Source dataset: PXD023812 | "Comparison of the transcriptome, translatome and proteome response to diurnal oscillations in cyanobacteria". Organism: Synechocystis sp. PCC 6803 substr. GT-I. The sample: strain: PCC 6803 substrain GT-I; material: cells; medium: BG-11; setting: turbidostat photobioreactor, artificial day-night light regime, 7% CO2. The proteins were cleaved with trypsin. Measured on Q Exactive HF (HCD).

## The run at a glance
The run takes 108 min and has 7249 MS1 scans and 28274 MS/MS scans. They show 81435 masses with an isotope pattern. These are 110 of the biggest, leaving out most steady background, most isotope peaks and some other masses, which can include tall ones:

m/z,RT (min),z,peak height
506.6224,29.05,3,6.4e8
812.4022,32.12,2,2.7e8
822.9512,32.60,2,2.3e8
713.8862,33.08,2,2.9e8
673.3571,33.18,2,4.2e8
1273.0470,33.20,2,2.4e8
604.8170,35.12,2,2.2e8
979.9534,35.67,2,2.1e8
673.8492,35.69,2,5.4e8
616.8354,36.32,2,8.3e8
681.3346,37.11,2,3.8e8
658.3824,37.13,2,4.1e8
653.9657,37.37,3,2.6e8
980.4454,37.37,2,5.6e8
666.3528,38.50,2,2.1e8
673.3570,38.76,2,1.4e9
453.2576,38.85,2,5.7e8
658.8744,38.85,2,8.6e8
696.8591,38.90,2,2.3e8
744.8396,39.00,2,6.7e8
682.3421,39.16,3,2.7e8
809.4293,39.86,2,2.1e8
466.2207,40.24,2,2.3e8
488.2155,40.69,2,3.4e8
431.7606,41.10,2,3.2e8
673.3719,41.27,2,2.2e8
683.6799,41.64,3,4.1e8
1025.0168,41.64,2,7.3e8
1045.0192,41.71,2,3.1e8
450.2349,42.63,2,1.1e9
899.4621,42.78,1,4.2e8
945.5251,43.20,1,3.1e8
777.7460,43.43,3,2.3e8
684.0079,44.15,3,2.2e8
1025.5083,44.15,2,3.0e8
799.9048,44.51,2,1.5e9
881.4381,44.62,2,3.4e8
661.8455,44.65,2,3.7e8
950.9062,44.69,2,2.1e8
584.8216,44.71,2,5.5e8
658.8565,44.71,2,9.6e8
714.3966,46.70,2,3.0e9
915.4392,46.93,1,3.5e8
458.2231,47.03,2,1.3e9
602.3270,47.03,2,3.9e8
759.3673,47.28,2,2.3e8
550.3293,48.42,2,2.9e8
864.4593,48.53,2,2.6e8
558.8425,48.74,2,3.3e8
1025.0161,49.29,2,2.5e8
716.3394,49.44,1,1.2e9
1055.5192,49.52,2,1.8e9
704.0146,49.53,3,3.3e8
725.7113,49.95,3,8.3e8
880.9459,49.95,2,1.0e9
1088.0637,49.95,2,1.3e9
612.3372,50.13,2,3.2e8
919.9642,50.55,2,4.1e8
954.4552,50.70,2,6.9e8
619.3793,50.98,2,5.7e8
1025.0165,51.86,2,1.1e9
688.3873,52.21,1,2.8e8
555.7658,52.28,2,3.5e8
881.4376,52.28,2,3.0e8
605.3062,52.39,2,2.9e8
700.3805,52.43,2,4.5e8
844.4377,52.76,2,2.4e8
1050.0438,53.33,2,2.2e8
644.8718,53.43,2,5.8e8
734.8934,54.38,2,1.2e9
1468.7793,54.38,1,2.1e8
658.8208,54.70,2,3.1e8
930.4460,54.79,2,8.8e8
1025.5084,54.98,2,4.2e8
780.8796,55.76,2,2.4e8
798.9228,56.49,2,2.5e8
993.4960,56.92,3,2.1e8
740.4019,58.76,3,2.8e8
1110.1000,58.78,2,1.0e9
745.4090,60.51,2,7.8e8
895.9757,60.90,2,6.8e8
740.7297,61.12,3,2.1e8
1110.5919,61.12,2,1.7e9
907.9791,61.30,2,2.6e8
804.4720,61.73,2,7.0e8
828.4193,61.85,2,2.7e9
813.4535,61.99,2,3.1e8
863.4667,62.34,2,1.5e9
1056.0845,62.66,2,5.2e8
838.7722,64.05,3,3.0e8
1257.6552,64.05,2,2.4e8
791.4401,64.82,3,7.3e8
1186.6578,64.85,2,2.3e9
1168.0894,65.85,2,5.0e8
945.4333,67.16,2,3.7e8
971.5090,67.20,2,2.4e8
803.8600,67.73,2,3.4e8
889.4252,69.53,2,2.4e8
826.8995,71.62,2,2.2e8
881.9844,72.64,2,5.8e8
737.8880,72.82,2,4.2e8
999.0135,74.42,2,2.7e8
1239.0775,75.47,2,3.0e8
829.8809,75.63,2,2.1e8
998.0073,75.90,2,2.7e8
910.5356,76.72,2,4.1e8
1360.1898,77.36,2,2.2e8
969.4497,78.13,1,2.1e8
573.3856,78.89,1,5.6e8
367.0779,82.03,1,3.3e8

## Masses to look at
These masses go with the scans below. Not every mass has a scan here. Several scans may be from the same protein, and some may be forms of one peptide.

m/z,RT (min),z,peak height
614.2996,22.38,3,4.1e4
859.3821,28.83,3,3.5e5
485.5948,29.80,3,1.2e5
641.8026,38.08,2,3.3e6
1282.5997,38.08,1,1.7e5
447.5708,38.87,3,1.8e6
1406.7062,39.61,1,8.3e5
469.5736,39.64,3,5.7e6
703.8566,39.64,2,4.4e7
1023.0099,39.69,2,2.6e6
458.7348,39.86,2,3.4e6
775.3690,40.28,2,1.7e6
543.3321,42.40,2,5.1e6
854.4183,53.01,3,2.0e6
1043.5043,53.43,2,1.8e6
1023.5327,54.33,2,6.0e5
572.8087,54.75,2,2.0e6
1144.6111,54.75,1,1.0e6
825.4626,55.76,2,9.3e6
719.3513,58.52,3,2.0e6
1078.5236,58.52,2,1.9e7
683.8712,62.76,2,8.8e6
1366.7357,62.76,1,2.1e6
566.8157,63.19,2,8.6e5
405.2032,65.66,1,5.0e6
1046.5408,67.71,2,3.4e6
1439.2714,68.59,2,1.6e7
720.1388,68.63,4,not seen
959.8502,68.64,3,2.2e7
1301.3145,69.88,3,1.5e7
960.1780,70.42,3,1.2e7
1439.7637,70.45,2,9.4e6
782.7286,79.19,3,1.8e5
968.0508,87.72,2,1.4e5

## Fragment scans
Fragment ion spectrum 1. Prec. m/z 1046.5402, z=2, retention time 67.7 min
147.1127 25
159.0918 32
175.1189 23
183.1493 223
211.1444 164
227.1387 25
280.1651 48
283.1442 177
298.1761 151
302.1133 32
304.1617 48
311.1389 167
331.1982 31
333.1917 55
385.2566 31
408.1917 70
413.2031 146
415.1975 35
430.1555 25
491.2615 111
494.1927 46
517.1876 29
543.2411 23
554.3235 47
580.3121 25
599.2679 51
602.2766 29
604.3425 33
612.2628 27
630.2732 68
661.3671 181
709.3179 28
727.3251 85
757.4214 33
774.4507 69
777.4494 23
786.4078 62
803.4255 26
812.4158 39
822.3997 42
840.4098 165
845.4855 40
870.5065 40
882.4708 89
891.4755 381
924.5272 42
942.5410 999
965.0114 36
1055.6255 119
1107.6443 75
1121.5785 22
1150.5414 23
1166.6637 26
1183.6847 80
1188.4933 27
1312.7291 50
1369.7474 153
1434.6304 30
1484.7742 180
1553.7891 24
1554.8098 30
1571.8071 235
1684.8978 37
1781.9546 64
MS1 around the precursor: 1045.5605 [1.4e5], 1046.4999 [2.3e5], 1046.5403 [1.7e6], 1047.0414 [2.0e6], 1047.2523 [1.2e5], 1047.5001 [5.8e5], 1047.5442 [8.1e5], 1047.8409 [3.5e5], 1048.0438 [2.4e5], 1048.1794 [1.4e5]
Labelled peaks: 147.11 y1 +K | 333.19 y2 +W | 491.26 y4 +GT | 604.34 y5 +L | 661.37 y6 +G | 774.45 y7 +L | 845.49 y8 +A | 942.54 y9 +P | 1055.63 y10 +I | 1183.68 y11 +Q | 1312.73 y12 +E | 1369.75 y13 +G | 1484.77 y14 +N(deam) | 1571.81 y15 +S | 786.41 y15++ | 1684.90 y16 +L | 1781.95 y17 +P | 891.48 y17++ | 965.01 y18++ +F | 311.14 b2 +YF | 408.19 b3 +P | 1150.54 b10 | 757.42 y7-NH3 | 924.53 y9-H2O | 1166.66 y11-NH3 | 1553.79 y15-H2O | 882.47 y17-H2O++ | 283.14 a2 | 183.15 internal PL-CO | 211.14 internal PL | 280.17 internal PLS-H2O | 298.18 internal PLS | 413.20 internal PLSN(deam) | 430.16 internal N(deam)GEQ | 599.27 internal PLSN(deam)GE | 159.09 imm. W
What it could be:
* YFPLSN(deam)GEQIPALGLGTWK, probability 99%
Source protein: Aldo/keto reductase slr0942 (slr0942, P74308)

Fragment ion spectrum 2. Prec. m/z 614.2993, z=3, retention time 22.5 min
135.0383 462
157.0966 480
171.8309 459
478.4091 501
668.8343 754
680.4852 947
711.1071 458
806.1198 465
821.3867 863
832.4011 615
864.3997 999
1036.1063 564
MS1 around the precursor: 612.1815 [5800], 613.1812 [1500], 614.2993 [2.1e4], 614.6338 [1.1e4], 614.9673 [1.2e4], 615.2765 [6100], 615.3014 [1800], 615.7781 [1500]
Labelled peaks: 864.40 y16++ | 832.40 y16-CH4SO++
What it could be:
* LSGM(ox)TGTAKTEETELEK, probability 60%
Source protein: Protein translocase subunit SecA (secA, Q55709), if the peptide is right

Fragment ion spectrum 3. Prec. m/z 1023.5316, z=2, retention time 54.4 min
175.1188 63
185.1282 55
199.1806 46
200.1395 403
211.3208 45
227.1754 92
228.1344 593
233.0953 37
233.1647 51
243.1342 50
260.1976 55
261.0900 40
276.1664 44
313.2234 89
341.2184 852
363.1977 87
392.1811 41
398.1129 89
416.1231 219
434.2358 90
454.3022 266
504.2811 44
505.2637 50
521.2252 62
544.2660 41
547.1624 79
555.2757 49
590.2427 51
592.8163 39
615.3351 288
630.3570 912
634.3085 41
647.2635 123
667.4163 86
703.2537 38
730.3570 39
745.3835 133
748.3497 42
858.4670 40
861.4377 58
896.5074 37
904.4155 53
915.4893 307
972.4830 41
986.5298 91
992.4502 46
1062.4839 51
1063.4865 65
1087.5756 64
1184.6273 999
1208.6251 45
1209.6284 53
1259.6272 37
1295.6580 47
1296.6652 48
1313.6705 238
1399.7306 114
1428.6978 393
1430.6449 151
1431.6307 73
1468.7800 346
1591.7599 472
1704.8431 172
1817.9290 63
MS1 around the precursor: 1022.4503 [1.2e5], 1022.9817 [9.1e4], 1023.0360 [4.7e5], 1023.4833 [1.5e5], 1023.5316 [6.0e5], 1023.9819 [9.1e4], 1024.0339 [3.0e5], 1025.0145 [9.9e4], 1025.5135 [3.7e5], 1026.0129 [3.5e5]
Labelled peaks: 175.12 y1 +R | 276.17 y2 +T | 363.20 y3 +S | 434.24 y4 +A | 630.36 y6 +PV | 745.38 y7 +D | 858.47 y8 +L | 915.49 y9 +G | 986.53 y10 +A | 1087.58 y11 +T | 1184.63 y12 +P | 592.82 y12++ | 1313.67 y13 +E | 1428.70 y14 +D | 1591.76 y15 +Y | 1704.84 y16 +L | 1817.93 y17 +L | 228.13 b2 +NI | 341.22 b3 +L | 454.30 b4 +L | 861.44 b7 +YDE | 1295.66 y13-H2O | 200.14 a2 | 313.22 a3 | 199.18 internal IL-CO | 227.18 internal IL | 392.18 internal LYD | 505.26 internal LLYD | 521.23 internal LYDE | 555.28 internal PTAGLD | 1296.67 y13-H2O 13C
What it could be:
* NILLYDEPTAGLDPVASTR as its M+1 isotope, probability 99%
Source protein: ABC transporter (sll1041, P72734)

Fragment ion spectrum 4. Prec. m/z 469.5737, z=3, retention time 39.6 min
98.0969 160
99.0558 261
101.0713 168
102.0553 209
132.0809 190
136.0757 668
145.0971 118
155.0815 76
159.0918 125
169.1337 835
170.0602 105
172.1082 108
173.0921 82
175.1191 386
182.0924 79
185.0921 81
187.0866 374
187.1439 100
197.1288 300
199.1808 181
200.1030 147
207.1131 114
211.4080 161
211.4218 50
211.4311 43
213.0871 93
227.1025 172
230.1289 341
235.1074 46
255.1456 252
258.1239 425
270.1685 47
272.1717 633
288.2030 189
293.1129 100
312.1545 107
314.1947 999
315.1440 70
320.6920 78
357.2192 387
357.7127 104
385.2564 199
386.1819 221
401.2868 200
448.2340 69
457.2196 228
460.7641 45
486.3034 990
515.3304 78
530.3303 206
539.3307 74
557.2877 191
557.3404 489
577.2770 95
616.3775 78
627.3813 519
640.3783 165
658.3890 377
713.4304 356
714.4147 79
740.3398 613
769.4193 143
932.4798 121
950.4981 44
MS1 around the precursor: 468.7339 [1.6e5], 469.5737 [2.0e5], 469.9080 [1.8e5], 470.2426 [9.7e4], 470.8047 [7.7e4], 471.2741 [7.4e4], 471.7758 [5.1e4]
Labelled peaks: 175.12 y1 +R | 272.17 y2 +P | 385.26 y3 +I | 486.30 y4 +T | 557.34 y5 +A | 658.39 y6 +T | 950.50 y8 +YE | 258.12 b2 +AW | 386.18 b3 +Q | 457.22 b4 +A | 255.15 y2-NH3 | 539.33 y5-H2O | 270.17 y5-H2O++ | 640.38 y6-H2O | 320.69 y6-H2O++ | 769.42 y7-H2O | 932.48 y8-H2O | 230.13 a2 | 145.10 internal TA-CO | 155.08 internal TA-H2O | 172.11 internal QA-CO | 173.09 internal TA | 200.10 internal QA | 207.11 internal AY-CO | 235.11 internal AY | 293.11 internal YE | 315.14 internal WQ | 101.07 imm. Q | 102.06 imm. E | 136.08 imm. Y | 159.09 imm. W
What it could be:
* AWQAYETATIPR, probability 99%
Source protein: Soluble hydrogenase 42 kD subunit (sll1559, P74281)

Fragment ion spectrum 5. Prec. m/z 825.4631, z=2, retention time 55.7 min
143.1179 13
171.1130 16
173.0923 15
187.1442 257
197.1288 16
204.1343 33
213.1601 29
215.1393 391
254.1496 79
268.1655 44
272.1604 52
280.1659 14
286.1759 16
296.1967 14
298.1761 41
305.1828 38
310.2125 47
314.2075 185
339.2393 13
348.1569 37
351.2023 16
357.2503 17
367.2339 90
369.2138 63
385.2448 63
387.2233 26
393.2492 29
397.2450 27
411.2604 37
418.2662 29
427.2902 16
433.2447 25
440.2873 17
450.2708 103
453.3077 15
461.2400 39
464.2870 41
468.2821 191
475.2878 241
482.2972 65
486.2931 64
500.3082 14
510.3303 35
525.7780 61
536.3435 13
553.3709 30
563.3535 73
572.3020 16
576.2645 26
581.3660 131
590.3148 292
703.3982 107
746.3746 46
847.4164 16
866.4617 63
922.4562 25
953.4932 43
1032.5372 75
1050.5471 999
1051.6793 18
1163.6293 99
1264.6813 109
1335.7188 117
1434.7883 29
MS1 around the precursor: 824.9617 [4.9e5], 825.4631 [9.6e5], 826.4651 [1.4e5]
Labelled peaks: 204.13 y2 +GK | 305.18 y3 +T | 418.27 y4 +L | 475.29 y5 +G | 590.31 y6 +N(deam) | 703.40 y7 +L | 866.46 y8 +Y | 953.49 y9 +S | 1050.55 y10 +P | 525.78 y10++ | 1163.63 y11 +L | 1264.68 y12 +T | 1335.72 y13 +A | 1434.79 y14 +V | 215.14 b2 +TL | 314.21 b3 +V | 385.24 b4 +A | 486.29 b5 +T | 572.30 y6-H2O | 1032.54 y10-H2O | 197.13 b2-H2O | 296.20 b3-H2O | 367.23 b4-H2O | 468.28 b5-H2O | 581.37 b6-H2O | 187.14 a2 | 357.25 a4 | 143.12 internal VA-CO | 171.11 internal VA | 173.09 internal AT | 213.16 internal LV | 254.15 internal VAT-H2O | 268.17 internal ATL-H2O | 272.16 internal VAT | 280.17 internal LPS-H2O | 286.18 internal ATL | 298.18 internal LPS | 348.16 internal PSY | 461.24 internal LPSY | 576.26 internal PSYLN(deam)
What it could be:
* TLVATLPSYLN(deam)GLTGK as its M+1 isotope, probability 90%
Source protein: Protein translocase subunit SecA (secA, Q55709)

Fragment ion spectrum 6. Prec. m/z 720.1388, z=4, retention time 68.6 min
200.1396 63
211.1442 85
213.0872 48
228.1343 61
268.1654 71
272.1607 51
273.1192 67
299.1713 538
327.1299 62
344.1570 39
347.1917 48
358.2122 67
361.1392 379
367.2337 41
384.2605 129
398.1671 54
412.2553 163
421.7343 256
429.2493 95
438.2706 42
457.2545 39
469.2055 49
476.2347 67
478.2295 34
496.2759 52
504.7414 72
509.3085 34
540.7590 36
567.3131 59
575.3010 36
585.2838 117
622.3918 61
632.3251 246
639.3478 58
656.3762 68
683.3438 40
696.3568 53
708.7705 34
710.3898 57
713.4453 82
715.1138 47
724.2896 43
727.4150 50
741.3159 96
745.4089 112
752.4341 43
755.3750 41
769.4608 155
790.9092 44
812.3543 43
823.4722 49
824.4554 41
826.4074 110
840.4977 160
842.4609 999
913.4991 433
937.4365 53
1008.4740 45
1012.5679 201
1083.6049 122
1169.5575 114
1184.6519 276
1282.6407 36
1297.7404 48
Labelled peaks: 347.19 y3 +AEK | 476.23 y4 +E | 575.30 y5 +V | 632.33 y6 +G | 745.41 y7 +L | 842.46 y8 +P | 421.73 y8++ | 913.50 y9 +A | 457.25 y9++ | 1012.57 y10 +V | 1083.60 y11 +A | 1184.65 y12 +T | 1297.74 y13 +I | 299.17 b3 +ALN | 412.26 b4 +L | 509.31 b5 +P | 622.39 b6 +L | 769.46 b7 +F | 840.50 b8 +A | 824.46 y8-H2O | 752.43 b7-NH3 | 823.47 b8-NH3 | 384.26 a4 | 200.14 internal LN-CO | 211.14 internal LP | 213.09 internal PD | 228.13 internal LN | 268.17 internal VAP | 272.16 internal TAV | 273.12 internal ASN | 327.13 internal PDN | 344.16 internal NAAS | 358.21 internal PLF | 367.23 internal PLGV | 398.17 internal APDN | 429.25 internal PLFA | 438.27 internal LNLP | 469.21 internal PDNAA | 496.28 internal PLGVE | 567.31 internal PLGVEA
What it could be:
* ALNLPLFAPDNAASNAITAVAPLGVEAEK, probability 99%
Source protein: Soluble hydrogenase 42 kD subunit (sll1559, P74281)

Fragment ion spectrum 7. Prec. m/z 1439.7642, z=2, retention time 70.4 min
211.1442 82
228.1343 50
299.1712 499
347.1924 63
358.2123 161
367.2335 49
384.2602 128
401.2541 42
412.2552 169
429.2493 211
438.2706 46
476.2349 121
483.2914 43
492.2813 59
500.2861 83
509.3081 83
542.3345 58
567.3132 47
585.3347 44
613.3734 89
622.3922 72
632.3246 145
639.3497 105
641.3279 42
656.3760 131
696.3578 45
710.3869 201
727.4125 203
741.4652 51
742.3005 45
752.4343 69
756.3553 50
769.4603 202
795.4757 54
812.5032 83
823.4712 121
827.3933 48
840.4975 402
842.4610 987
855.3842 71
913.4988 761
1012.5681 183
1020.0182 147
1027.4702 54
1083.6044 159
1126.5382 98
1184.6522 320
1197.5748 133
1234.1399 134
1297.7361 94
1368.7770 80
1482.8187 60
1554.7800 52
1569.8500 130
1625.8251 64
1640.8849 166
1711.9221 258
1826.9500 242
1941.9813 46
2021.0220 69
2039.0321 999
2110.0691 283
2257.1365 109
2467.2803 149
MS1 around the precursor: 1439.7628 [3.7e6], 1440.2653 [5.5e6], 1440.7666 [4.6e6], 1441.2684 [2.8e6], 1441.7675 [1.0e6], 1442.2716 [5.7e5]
Against scan 6, this peptide measures about 0.99 Da heavier. The peaks in common include scan 6's y4, y6, y8, y9, y10, y11, y12 and y13.
Labelled peaks: 347.19 y3 +AEK | 476.23 y4 +E | 632.32 y6 +GV | 842.46 y8 +PL | 913.50 y9 +A | 1012.57 y10 +V | 1083.60 y11 +A | 1184.65 y12 +T | 1297.74 y13 +I | 1368.78 y14 +A | 1482.82 y15 +N | 1569.85 y16 +S | 1640.88 y17 +A | 1711.92 y18 +A | 1826.95 y19 +N(deam) | 1941.98 y20 +D | 2039.03 y21 +P | 1020.02 y21++ | 2110.07 y22 +A | 2257.14 y23 +F | 2467.28 y25 +PL | 1234.14 y25++ | 299.17 b3 +ALN | 412.26 b4 +L | 509.31 b5 +P | 622.39 b6 +L | 769.46 b7 +F | 840.50 b8 +A | 2021.02 y21-H2O | 492.28 b5-NH3 | 752.43 b7-NH3 | 823.47 b8-NH3 | 384.26 a4 | 741.47 a7 | 812.50 a8 | 211.14 internal LP | 228.13 internal LN | 358.21 internal PLF | 367.23 internal PLGV | 429.25 internal PLFA | 438.27 internal LNLP | 567.31 internal PLGVEA | 641.33 internal PLFAPD
What it could be:
* ALNLPLFAPDN(deam)AASNAITAVAPLGVEAEK, probability 99%
Source protein: Soluble hydrogenase 42 kD subunit (sll1559, P74281)

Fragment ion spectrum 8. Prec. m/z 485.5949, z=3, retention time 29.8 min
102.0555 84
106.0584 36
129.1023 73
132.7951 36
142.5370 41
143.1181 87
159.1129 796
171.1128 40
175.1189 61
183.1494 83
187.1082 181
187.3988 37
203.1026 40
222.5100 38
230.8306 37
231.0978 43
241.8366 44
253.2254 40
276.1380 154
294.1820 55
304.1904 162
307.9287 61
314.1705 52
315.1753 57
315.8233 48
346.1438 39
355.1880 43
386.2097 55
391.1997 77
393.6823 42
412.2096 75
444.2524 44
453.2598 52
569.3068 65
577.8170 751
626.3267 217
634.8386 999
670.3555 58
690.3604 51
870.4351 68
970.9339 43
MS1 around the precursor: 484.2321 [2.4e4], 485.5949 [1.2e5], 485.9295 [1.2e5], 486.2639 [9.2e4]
Labelled peaks: 175.12 y1 +R | 577.82 y9++ | 634.84 y10++ +N | 187.11 b2 +SV | 569.31 y9-NH3++ | 626.33 y10-NH3++ | 159.11 a2 | 102.06 imm. E
What it could be:
* SVNPERLEQNLR, probability 90%
Source protein: Aldo/keto reductase slr0942 (slr0942, P74308)

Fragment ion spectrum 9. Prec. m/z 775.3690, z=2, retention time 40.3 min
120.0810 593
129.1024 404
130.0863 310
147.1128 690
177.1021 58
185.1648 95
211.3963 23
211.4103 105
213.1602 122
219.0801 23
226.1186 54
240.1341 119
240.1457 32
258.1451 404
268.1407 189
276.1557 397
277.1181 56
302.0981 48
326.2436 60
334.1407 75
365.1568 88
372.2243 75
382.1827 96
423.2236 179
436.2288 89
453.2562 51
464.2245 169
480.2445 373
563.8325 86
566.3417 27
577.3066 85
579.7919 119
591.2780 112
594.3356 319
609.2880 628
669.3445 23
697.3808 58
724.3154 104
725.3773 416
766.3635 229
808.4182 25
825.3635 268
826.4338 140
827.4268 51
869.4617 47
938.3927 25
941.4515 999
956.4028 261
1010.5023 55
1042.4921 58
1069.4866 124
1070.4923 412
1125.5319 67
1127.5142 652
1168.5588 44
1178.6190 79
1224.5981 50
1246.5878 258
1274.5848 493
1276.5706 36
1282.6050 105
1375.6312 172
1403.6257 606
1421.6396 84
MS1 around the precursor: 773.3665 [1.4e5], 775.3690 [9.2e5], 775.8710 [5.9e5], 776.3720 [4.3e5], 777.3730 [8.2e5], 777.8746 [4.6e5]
Labelled peaks: 147.11 y1 +K | 276.16 y2 +E | 423.22 y3 +F | 480.24 y4 +G | 609.29 y5 +E | 724.32 y6 +D | 825.36 y7 +T | 956.40 y8 +M | 1069.49 y9 +L | 1168.56 y10 +V | 1282.61 y11 +N | 268.14 b2 +(pyro)-QR | 382.18 b3 +N | 594.34 b5 +VL | 725.38 b6 +M | 941.45 b8 +TD | 1070.49 b9 +E | 1127.51 b10 +G | 1274.58 b11 +F | 1403.63 b12 +E | 129.10 y1-H2O | 130.09 y1-NH3 | 258.15 y2-H2O | 591.28 y5-H2O | 938.39 y8-H2O | 365.16 b3-NH3 | 464.22 b4-NH3 | 577.31 b5-NH3 | 808.42 b7-H2O | 240.15 a2 | 566.34 a5 | 697.38 a6 | 1042.49 a9 | 1246.59 a11 | 1375.63 a12 | 766.36 precursor-H2O++ | 185.16 internal VL-CO | 213.16 internal VL | 277.12 internal FE | 302.10 internal DEG | 334.14 internal EGF | 120.08 imm. F
What it could be:
* (pyro)-QRNVLMTDEGFEK, probability 99%
Source protein: Protein translocase subunit SecA (secA, Q55709)

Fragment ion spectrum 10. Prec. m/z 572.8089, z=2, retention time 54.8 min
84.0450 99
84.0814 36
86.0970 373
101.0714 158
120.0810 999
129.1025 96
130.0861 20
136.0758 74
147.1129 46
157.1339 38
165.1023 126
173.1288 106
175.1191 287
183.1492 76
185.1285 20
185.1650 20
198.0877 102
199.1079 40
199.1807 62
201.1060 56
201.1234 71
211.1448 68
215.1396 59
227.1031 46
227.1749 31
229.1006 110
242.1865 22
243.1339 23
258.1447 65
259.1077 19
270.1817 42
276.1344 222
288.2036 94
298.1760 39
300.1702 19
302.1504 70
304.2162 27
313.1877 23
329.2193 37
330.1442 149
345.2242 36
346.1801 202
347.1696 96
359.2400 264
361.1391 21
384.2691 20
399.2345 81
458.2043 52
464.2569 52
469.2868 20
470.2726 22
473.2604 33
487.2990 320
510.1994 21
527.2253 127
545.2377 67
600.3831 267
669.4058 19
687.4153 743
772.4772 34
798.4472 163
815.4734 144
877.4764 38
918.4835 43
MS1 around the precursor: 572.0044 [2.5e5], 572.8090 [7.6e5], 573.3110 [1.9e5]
Labelled peaks: 175.12 y1 +R | 288.20 y2 +L | 359.24 y3 +A | 487.30 y4 +Q | 600.38 y5 +L | 687.42 y6 +S | 815.47 y7 +Q | 330.14 b3 +(pyro)-QAF | 458.20 b4 +Q | 545.24 b5 +S | 469.29 y4-H2O | 470.27 y4-NH3 | 669.41 y6-H2O | 798.45 y7-NH3 | 399.23 y7-H2O++ | 473.26 y8-NH3++ | 527.23 b5-H2O | 84.05 a1 | 302.15 a3 | 157.13 internal AL-CO | 173.13 internal SL-CO | 185.13 internal AL | 201.12 internal SL | 276.13 internal FQ | 313.19 internal LQA | 347.17 internal AFQ | 86.10 imm. L/I | 101.07 imm. Q | 120.08 imm. F
What it could be:
* (pyro)-QAFQSLQALR, probability 99%
Source protein: Uncharacterized protein (sll7086, Q6ZEB2)

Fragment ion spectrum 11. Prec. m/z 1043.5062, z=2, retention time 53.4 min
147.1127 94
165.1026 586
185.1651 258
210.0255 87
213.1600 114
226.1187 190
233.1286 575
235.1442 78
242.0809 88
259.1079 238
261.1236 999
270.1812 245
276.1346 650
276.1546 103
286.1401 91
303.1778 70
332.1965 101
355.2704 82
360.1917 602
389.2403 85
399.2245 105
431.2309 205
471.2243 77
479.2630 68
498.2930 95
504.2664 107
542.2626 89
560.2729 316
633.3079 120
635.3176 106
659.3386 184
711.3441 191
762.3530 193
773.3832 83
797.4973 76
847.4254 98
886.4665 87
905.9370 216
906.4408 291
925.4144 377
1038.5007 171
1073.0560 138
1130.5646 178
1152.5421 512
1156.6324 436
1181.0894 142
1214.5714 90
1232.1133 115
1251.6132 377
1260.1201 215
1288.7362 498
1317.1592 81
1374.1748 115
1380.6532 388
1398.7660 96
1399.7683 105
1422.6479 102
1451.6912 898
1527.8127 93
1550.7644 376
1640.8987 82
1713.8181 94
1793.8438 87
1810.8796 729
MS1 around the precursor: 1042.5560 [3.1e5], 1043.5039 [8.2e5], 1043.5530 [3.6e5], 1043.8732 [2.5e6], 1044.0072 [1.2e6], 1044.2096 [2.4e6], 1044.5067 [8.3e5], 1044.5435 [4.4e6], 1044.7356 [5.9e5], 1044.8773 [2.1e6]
Labelled peaks: 147.11 y1 +K | 276.15 y2 +E | 389.24 y3 +I | 504.27 y4 +D | 633.31 y5 +E | 762.35 y6 +E | 925.41 y7 +Y | 1038.50 y8 +L | 1152.54 y9 +N | 1251.61 y10 +V | 1380.65 y11 +E | 1451.69 y12 +A | 1550.76 y13 +V | 1713.82 y14 +Y | 905.94 y15++ +P | 276.13 b2 +FQ | 635.32 b5 +PYV | 259.11 b2-NH3 | 1793.84 b15-NH3 | 226.12 internal QP | 233.13 internal PY-CO | 261.12 internal PY | 360.19 internal PYV | 399.22 internal VAEV | 431.23 internal PYVA | 560.27 internal PYVAE | 659.34 internal PYVAEV | 906.44 y15++ 13C
What it could be:
* FQPYVAEVNLYEEDIEK, probability 99%
Source protein: Protein translocase subunit SecA (secA, Q55709)

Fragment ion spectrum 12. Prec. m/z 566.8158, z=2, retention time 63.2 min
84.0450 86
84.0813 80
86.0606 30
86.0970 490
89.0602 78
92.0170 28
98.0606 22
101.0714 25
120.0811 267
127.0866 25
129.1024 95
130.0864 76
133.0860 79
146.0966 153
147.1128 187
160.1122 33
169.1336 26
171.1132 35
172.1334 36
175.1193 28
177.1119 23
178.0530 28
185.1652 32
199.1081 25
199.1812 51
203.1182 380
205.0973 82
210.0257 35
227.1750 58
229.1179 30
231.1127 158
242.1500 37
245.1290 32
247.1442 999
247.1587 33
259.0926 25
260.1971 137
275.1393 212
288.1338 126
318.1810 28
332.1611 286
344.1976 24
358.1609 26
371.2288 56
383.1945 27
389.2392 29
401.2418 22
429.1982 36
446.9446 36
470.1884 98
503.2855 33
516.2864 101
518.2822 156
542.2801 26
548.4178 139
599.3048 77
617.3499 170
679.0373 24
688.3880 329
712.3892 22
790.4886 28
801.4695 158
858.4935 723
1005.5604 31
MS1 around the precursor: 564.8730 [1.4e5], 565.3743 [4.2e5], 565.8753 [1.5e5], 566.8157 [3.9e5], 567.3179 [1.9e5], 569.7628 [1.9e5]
Labelled peaks: 147.11 y1 +K | 260.20 y2 +I | 389.24 y3 +E | 518.28 y4 +E | 617.35 y5 +V | 688.39 y6 +A | 801.47 y7 +L | 401.24 y7++ | 858.49 y8 +G | 1005.56 y9 +F | 503.29 y9++ | 275.14 b2 +(+26)-TF | 332.16 b3 +G | 516.29 b5 +LA | 129.10 y1-H2O | 130.09 y1-NH3 | 371.23 y3-H2O | 247.14 a2 | 171.11 internal GL | 205.10 internal FG | 229.12 internal VE | 242.15 internal GLA | 259.09 internal EE | 318.18 internal FGL | 358.16 internal VEE | 429.20 internal AVEE | 84.05 imm. E-H2O | 84.08 imm. K-NH3 | 86.10 imm. L/I | 120.08 imm. F
What it could be:
* (+26)-TFGLAVEEIK, probability 85%
Source protein: Soluble hydrogenase 42 kD subunit (sll1559, P74281)

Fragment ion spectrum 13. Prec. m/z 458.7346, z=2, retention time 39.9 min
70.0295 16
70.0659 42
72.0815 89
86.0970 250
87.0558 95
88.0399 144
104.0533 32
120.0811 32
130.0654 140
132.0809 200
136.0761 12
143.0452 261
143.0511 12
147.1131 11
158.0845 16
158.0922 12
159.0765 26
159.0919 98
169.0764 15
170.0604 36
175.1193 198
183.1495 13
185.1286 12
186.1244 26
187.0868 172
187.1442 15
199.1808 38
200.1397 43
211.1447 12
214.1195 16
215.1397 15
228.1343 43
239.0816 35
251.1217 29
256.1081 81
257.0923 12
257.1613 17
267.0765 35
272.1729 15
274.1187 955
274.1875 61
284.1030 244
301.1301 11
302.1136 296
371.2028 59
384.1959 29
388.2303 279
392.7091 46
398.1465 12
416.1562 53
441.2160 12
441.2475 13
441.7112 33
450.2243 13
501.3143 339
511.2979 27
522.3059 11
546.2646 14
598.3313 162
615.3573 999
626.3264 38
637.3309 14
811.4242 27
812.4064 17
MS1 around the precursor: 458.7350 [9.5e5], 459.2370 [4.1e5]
Labelled peaks: 175.12 y1 +R | 274.19 y2 +V | 388.23 y3 +N | 501.31 y4 +I | 615.36 y5 +N | 302.11 b2 +DW | 416.16 b3 +N | 158.09 y1-NH3 | 257.16 y2-NH3 | 371.20 y3-NH3 | 598.33 y5-NH3 | 392.71 y6-NH3++ | 284.10 b2-H2O | 398.15 b3-H2O | 88.04 a1 | 274.12 a2 | 450.22 precursor-NH3++ | 186.12 internal NV-CO | 200.14 internal NI-CO | 214.12 internal NV | 228.13 internal NI | 301.13 internal WN | 441.25 internal NINV | 72.08 imm. V | 86.10 imm. L/I | 87.06 imm. N | 159.09 imm. W
What it could be:
* DWNINVR, probability 99%
Source protein: Sll0630 protein (sll0630, P74563)

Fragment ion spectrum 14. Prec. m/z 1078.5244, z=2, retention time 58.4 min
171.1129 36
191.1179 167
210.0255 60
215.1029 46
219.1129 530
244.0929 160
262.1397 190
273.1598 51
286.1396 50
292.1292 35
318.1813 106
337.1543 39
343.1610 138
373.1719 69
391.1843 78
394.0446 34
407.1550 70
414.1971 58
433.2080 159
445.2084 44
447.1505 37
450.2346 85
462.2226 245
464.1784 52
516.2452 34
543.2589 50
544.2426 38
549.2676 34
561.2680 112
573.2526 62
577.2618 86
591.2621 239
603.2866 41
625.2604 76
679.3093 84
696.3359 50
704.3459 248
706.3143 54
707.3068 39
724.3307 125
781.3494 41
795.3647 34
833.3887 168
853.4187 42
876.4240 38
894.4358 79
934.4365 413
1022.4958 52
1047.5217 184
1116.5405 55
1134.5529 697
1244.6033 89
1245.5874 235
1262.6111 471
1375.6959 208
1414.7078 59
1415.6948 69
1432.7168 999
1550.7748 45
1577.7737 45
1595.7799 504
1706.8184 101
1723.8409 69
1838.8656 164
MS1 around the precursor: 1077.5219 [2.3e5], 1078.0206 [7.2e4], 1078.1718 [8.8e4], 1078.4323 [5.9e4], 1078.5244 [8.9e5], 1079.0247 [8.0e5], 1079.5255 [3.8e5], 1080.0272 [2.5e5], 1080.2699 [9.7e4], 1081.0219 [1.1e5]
Labelled peaks: 262.14 y2 +DK | 391.18 y3 +E | 462.22 y4 +A | 591.26 y5 +E | 704.35 y6 +L | 833.39 y7 +E | 934.44 y8 +T | 1047.52 y9 +L | 1134.55 y10 +S | 1262.61 y11 +Q | 1375.70 y12 +L | 1432.72 y13 +G | 1595.78 y14 +Y | 1723.84 y15 +Q | 1838.87 y16 +D | 219.11 b2 +FA | 318.18 b3 +V | 433.21 b4 +D | 561.27 b5 +Q | 724.33 b6 +Y | 781.35 b7 +G | 894.44 b8 +L | 1022.50 b9 +Q | 373.17 y3-H2O | 573.25 y5-H2O | 1116.54 y10-H2O | 1244.60 y11-H2O | 1245.59 y11-NH3 | 1414.71 y13-H2O | 1415.69 y13-NH3 | 1577.77 y14-H2O | 1706.82 y15-NH3 | 853.42 y15-H2O++ | 543.26 b5-H2O | 544.24 b5-NH3 | 706.31 b6-H2O | 707.31 b6-NH3 | 876.42 b8-H2O | 191.12 a2 | 696.34 a6 | 171.11 internal AV | 215.10 internal VD | 244.09 internal DQ | 286.14 internal AVD | 292.13 internal QY | 343.16 internal VDQ | 407.16 internal DQY | 414.20 internal AVDQ | 464.18 internal DQYG
What it could be:
* FAVDQYGLQSLTELEAEDK, probability 99%
Source protein: Protein translocase subunit SecA (secA, Q55709)

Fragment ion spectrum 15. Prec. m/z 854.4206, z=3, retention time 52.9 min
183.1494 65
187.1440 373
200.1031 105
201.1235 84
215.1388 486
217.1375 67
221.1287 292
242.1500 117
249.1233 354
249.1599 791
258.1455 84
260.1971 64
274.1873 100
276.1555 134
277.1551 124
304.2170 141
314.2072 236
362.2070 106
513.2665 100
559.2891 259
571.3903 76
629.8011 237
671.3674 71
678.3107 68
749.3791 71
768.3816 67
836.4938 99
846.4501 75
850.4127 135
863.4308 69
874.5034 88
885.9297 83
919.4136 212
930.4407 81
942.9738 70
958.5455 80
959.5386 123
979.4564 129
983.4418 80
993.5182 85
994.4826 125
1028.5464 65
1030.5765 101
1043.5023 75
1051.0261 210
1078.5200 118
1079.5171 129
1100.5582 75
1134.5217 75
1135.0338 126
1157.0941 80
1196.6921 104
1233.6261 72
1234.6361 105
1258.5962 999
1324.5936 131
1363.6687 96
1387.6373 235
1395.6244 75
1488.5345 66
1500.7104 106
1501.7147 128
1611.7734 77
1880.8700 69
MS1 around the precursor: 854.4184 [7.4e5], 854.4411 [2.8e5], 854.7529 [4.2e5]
Labelled peaks: 276.16 y2 +EK | 919.41 y7 | 1258.60 y10 +PEI | 629.80 y10++ | 1387.64 y11 +E | 1500.71 y12 +L | 850.41 y14++ +AQ | 885.93 y15++ +A | 1043.50 y18++ +SDI | 277.16 b2 +YL | 678.31 b6 | 258.15 y2-H2O | 1135.03 b20-NH3++ | 249.16 a2 | 1501.71 y12 13C
What it could be:
* YLQASDIAAQLEPEIHYEVDEK, probability 90%
Source protein: Protein translocase subunit SecA (secA, Q55709)

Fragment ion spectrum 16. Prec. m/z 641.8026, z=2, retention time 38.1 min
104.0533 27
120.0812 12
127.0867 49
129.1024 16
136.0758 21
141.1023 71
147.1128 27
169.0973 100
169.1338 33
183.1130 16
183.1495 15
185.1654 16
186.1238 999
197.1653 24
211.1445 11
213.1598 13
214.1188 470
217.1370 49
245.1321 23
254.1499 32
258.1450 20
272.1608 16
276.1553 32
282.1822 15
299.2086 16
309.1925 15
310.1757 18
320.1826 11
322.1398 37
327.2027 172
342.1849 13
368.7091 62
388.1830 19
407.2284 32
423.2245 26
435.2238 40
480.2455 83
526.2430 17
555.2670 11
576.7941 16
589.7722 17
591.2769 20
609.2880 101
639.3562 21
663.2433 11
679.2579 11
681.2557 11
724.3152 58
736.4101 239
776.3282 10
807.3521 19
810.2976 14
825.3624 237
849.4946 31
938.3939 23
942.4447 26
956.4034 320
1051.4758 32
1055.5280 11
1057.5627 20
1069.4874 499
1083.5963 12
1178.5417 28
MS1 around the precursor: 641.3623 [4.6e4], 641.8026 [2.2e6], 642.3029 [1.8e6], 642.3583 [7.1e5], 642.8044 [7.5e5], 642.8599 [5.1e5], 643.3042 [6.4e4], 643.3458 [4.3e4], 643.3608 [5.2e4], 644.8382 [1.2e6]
Compared with scan 9, this peptide measures about 267.13 Da lighter. The peaks in common include that scan's y2, y3, y4, y5, y6, y7, y8 and y9. Moved by the same mass: that scan's b5 to 327.20 (b3 here).
Labelled peaks: 147.11 y1 +K | 276.16 y2 +E | 423.22 y3 +F | 480.25 y4 +G | 609.29 y5 +E | 724.32 y6 +D | 825.36 y7 +T | 956.40 y8 +M | 1069.49 y9 +L | 214.12 b2 +NV | 327.20 b3 +L | 129.10 y1-H2O | 258.15 y2-H2O | 591.28 y5-H2O | 807.35 y7-H2O | 938.39 y8-H2O | 1051.48 y9-H2O | 526.24 y9-H2O++ | 309.19 b3-H2O | 310.18 b3-NH3 | 186.12 a2 | 299.21 a3 | 185.17 internal VL-CO | 213.16 internal VL | 217.14 internal LM-CO | 245.13 internal LM | 104.05 imm. M | 120.08 imm. F
What it could be:
* NVLMTDEGFEK, probability 99%
Source protein: Protein translocase subunit SecA (secA, Q55709)

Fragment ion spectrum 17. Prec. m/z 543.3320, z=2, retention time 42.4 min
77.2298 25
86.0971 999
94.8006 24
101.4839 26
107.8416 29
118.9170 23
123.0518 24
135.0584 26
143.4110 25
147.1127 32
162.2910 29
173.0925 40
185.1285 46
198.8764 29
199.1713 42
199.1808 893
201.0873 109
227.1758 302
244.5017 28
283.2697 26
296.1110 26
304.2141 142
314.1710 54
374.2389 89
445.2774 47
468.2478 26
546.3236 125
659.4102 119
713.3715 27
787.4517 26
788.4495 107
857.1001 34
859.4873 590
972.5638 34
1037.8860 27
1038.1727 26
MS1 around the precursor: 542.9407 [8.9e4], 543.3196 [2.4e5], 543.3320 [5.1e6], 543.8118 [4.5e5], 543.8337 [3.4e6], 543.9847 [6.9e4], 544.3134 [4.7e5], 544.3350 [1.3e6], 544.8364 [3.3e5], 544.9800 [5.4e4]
Labelled peaks: 147.11 y1 +K | 374.24 y3 +NL | 445.28 y4 +A | 546.32 y5 +T | 659.41 y6 +L | 788.45 y7 +E | 859.49 y8 +A | 972.56 y9 +I | 227.18 b2 +II | 199.18 a2 | 173.09 internal TA | 185.13 internal IA | 201.09 internal AE | 314.17 internal IAE | 86.10 imm. L/I
What it could be:
* IIAELTANLK, probability 99%
Source protein: Soluble hydrogenase 42 kD subunit (sll1559, P74281)

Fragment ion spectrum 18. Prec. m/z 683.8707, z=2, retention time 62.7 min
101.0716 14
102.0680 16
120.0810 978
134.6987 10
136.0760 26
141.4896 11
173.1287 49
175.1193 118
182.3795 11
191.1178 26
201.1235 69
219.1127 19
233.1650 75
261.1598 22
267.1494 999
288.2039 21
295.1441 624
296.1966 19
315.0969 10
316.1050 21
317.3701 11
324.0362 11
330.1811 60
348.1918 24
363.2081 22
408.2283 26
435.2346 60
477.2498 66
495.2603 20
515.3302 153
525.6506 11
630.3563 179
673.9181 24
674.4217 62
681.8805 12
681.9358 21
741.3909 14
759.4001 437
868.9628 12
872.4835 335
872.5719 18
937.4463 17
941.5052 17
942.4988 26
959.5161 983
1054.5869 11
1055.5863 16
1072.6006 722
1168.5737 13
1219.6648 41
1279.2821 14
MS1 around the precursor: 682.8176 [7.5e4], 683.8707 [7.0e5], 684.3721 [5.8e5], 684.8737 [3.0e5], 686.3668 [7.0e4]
Labelled peaks: 175.12 y1 +R | 288.20 y2 +L | 515.33 y4 +NL | 630.36 y5 +D | 759.40 y6 +E | 872.48 y7 +L | 959.52 y8 +S | 1072.60 y9 +L | 1219.66 y10 +F | 295.14 b2 +FF | 408.23 b3 +L | 495.26 b4 +S | 741.39 y6-H2O | 941.51 y8-H2O | 1054.59 y9-H2O | 477.25 b4-H2O | 267.15 a2 | 173.13 internal LS-CO | 201.12 internal LS | 233.17 internal FL-CO | 261.16 internal FL | 330.18 internal FLS-H2O | 348.19 internal FLS | 120.08 imm. F
What it could be:
* FFLSLEDNLLR, probability 99%
Source protein: Protein translocase subunit SecA (secA, Q55709)

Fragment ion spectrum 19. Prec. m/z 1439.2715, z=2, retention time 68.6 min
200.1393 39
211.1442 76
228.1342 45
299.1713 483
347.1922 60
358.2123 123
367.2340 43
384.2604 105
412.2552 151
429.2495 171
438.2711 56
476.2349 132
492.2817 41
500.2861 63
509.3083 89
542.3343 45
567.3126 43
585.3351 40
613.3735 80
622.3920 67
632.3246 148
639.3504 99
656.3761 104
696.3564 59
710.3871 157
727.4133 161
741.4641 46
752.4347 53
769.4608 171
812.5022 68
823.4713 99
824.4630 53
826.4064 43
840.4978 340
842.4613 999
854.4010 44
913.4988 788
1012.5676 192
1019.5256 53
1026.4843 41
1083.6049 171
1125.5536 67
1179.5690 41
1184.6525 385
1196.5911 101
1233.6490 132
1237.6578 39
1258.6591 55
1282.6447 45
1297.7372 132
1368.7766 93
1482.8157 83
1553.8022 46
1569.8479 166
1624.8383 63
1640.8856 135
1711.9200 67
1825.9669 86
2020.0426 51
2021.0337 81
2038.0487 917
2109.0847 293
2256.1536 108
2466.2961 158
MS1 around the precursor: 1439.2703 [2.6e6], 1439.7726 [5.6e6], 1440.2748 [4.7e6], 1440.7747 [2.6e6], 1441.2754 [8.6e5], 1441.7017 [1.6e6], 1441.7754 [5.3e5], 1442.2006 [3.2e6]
Same neutral mass as scan 6, in a different charge state and at about the same time. Shared peaks include scan 6's y4, y6, y8, y9, y10, y11, y12 and y13.
Labelled peaks: 347.19 y3 +AEK | 476.23 y4 +E | 632.32 y6 +GV | 842.46 y8 +PL | 913.50 y9 +A | 1012.57 y10 +V | 1083.60 y11 +A | 1184.65 y12 +T | 1297.74 y13 +I | 1368.78 y14 +A | 1482.82 y15 +N | 1569.85 y16 +S | 1640.89 y17 +A | 1711.92 y18 +A | 1825.97 y19 +N | 2038.05 y21 +PD | 1019.53 y21++ | 2109.08 y22 +A | 2256.15 y23 +F | 2466.30 y25 +PL | 1233.65 y25++ | 299.17 b3 +ALN | 412.26 b4 +L | 509.31 b5 +P | 622.39 b6 +L | 769.46 b7 +F | 840.50 b8 +A | 1237.66 b12 | 2020.04 y21-H2O | 2021.03 y21-NH3 | 492.28 b5-NH3 | 752.43 b7-NH3 | 823.47 b8-NH3 | 384.26 a4 | 741.46 a7 | 812.50 a8 | 200.14 internal LN-CO | 211.14 internal LP | 228.13 internal LN | 358.21 internal PLF | 367.23 internal PLGV | 429.25 internal PLFA | 438.27 internal LNLP | 567.31 internal PLGVEA
What it could be:
* ALNLPLFAPDNAASNAITAVAPLGVEAEK, probability 99%
Source protein: Soluble hydrogenase 42 kD subunit (sll1559, P74281)

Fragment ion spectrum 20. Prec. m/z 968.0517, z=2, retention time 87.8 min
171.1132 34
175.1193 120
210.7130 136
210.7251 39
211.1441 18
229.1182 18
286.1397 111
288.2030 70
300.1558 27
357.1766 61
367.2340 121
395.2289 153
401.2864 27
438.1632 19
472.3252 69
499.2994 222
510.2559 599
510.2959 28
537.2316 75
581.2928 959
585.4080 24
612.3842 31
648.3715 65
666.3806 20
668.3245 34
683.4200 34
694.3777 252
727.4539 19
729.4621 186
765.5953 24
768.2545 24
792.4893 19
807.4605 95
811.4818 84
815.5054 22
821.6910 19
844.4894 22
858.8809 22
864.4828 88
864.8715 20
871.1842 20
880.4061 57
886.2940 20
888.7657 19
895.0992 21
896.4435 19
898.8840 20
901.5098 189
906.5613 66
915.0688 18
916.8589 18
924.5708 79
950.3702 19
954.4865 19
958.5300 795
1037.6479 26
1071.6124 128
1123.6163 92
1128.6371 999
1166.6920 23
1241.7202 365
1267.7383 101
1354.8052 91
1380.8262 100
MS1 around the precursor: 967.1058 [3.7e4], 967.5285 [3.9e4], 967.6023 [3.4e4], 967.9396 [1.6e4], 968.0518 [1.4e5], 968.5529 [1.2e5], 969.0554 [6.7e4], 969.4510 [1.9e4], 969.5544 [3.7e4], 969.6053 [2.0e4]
Labelled peaks: 175.12 y1 +R | 288.20 y2 +L | 401.29 y3 +I | 472.33 y4 +A | 585.41 y5 +L | 729.46 y7 +GS | 844.49 y8 +D | 901.51 y9 +G | 958.53 y10 +G | 1071.61 y11 +I | 1128.64 y12 +G | 1241.72 y13 +I | 1354.81 y14 +L | 395.23 b4 | 510.26 b5 +D | 581.29 b6 +A | 694.38 b7 +L | 807.46 b8 +I | 864.48 b9 +G | 367.23 a4 | 666.38 a7 | 171.11 internal LG | 229.12 internal LD | 286.14 internal GLD | 300.16 internal LDA | 357.18 internal GLDA
What it could be:
* (pyro)-QLGLDALIGIGGDGSLAILR, probability 99%
Source protein: ATP-dependent 6-phosphofructokinase 1 (pfkA1, P72830)

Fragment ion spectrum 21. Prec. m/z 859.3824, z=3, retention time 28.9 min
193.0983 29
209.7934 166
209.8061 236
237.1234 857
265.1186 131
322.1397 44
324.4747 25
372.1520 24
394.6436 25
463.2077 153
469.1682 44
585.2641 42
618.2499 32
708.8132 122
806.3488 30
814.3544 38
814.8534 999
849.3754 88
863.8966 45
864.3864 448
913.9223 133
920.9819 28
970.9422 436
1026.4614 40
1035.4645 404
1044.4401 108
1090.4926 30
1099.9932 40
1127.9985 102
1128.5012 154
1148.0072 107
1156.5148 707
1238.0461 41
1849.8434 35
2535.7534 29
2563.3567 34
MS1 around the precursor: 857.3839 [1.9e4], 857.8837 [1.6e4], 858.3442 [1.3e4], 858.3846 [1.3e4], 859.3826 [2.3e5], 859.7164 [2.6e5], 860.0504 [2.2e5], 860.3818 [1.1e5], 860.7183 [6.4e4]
Labelled peaks: 463.21 y3 +QC(cam)R | 1044.44 y8 | 708.81 y11++ +RTD | 814.85 y13++ +PD | 864.39 y14++ +V | 913.92 y15++ +V | 970.94 y16++ +N | 1035.46 y17++ +E | 1128.00 y19++ +GQ | 1156.51 y20++ +G | 1238.05 y21++ +Y | 265.12 b2 +TY | 322.14 b3 +G | 849.38 b8 | 1026.46 y17-H2O++ | 1090.49 y18-H2O++ | 1148.01 y20-NH3++ | 618.25 b6-H2O | 237.12 a2 | 372.15 internal QEN | 585.26 internal PDRTD | 1128.50 y19++ 13C
What it could be:
* TYGGQENVVPDRTDTYTTN(deam)QC(cam)R, probability 95%
Source protein: Sll0630 protein (sll0630, P74563)

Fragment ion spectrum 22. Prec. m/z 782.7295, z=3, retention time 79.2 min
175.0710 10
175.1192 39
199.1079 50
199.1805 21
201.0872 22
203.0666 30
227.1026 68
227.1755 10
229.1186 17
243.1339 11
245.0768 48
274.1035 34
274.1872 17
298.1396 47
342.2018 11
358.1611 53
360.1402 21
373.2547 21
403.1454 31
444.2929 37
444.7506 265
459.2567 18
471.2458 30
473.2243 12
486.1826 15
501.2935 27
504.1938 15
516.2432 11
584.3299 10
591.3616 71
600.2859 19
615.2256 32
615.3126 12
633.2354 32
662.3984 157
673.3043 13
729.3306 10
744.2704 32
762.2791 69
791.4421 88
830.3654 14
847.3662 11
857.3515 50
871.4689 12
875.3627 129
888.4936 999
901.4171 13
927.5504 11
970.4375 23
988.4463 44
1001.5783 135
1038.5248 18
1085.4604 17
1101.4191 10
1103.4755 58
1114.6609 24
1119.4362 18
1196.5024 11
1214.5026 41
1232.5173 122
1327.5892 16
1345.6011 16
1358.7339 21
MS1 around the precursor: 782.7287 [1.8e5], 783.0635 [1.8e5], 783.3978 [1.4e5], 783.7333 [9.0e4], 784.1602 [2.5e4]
Labelled peaks: 175.12 y1 +R | 274.19 y2 +V | 373.25 y3 +V | 444.29 y4 +A | 591.36 y5 +F | 662.40 y6 +A | 791.44 y7 +E | 888.49 y8 +P | 444.75 y8++ | 1001.58 y9 +L | 501.29 y9++ | 1114.66 y10 +I | 1358.73 y12 +DE | 203.07 b2 +SD | 274.10 b3 +A | 403.15 b4 +E | 504.19 b5 +T | 633.24 b6 +E | 762.28 b7 +E | 875.36 b8 +I | 988.45 b9 +L | 1103.48 b10 +D | 1232.52 b11 +E | 1345.60 b12 +I | 871.47 y8-NH3 | 486.18 b5-H2O | 615.23 b6-H2O | 744.27 b7-H2O | 857.35 b8-H2O | 970.44 b9-H2O | 1085.46 b10-H2O | 1214.50 b11-H2O | 1327.59 b12-H2O | 175.07 a2 | 847.37 a8 | 199.11 internal PE-CO | 199.18 internal IL-CO | 201.09 internal AE | 227.10 internal PE | 227.18 internal IL | 229.12 internal LD | 243.13 internal EI | 245.08 internal DE | 298.14 internal PEA | 342.20 internal ILD | 358.16 internal LDE | 360.14 internal ETE | 471.25 internal EILD | 473.22 internal TEEI | 516.24 internal PEAFA | 615.31 internal PEAFAV
What it could be:
* SDAETEEILDEILPEAFAVVR, probability 99%
Source protein: Protein translocase subunit SecA (secA, Q55709)

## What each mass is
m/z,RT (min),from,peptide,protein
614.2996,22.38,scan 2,LSGM(ox)TGTAKTEETELEK (uncertain),"secA, if the peptide is right"
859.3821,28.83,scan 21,TYGGQENVVPDRTDTYTTN(deam)QC(cam)R,Sll0630 protein (P74563)
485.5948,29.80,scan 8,SVNPERLEQNLR,slr0942
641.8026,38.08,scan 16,NVLMTDEGFEK,secA
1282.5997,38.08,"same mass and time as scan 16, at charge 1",NVLMTDEGFEK,secA
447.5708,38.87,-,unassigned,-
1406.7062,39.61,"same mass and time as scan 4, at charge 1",AWQAYETATIPR,Soluble hydrogenase 42 kD subunit (P74281)
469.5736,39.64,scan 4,AWQAYETATIPR,Soluble hydrogenase 42 kD subunit (P74281)
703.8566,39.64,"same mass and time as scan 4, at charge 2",AWQAYETATIPR,Soluble hydrogenase 42 kD subunit (P74281)
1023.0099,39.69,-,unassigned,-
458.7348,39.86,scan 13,DWNINVR,Sll0630 protein (P74563)
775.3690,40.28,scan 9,(pyro)-QRNVLMTDEGFEK,secA
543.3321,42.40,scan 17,IIAELTANLK,Soluble hydrogenase 42 kD subunit (P74281)
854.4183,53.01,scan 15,YLQASDIAAQLEPEIHYEVDEK,secA
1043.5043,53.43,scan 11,FQPYVAEVNLYEEDIEK,secA
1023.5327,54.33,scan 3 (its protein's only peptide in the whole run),NILLYDEPTAGLDPVASTR as its M+1 isotope,ABC transporter (P72734) (rests on one peptide)
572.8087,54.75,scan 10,(pyro)-QAFQSLQALR,Uncharacterized protein (Q6ZEB2)
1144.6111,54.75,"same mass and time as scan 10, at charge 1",(pyro)-QAFQSLQALR,Uncharacterized protein (Q6ZEB2)
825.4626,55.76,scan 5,TLVATLPSYLN(deam)GLTGK as its M+1 isotope,secA
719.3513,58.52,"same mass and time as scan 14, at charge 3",FAVDQYGLQSLTELEAEDK,secA
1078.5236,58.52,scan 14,FAVDQYGLQSLTELEAEDK,secA
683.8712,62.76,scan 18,FFLSLEDNLLR,secA
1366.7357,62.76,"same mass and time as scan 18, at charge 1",FFLSLEDNLLR,secA
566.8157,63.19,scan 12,(+26)-TFGLAVEEIK,Soluble hydrogenase 42 kD subunit (P74281)
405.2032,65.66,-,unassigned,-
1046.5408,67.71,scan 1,YFPLSN(deam)GEQIPALGLGTWK,slr0942
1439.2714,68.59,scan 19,ALNLPLFAPDNAASNAITAVAPLGVEAEK,Soluble hydrogenase 42 kD subunit (P74281)
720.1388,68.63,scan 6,ALNLPLFAPDNAASNAITAVAPLGVEAEK,Soluble hydrogenase 42 kD subunit (P74281)
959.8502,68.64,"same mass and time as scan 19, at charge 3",ALNLPLFAPDNAASNAITAVAPLGVEAEK,Soluble hydrogenase 42 kD subunit (P74281)
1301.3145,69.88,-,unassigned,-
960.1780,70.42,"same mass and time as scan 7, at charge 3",ALNLPLFAPDN(deam)AASNAITAVAPLGVEAEK,Soluble hydrogenase 42 kD subunit (P74281)
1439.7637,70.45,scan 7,ALNLPLFAPDN(deam)AASNAITAVAPLGVEAEK,Soluble hydrogenase 42 kD subunit (P74281)
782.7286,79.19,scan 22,SDAETEEILDEILPEAFAVVR,secA
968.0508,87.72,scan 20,(pyro)-QLGLDALIGIGGDGSLAILR,pfkA1

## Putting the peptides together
- Scans 1 and 8: 2 peptides of Aldo/keto reductase slr0942 (slr0942, P74308). These scans cover residues 12-30 and 271-282 of its 327 residues.
- Scans 4, 6, 7, 12, 17 and 19: 4 peptides of Soluble hydrogenase 42 kD subunit (sll1559, P74281). These scans cover residues 38-47, 99-108, 211-222 and 283-311 of its 384 residues.
- Scans 5, 9, 11, 14, 15, 16, 18 and 22: 8 peptides of Protein translocase subunit SecA (secA, Q55709). These scans cover residues 17-33, 55-75, 112-127, 239-273, 583-601 and 679-689 of its 932 residues. Scan 2 may belong here too.
- Scans 13 and 21: 2 peptides of Sll0630 protein (sll0630, P74563). These scans cover residues 90-111 and 139-145 of its 145 residues.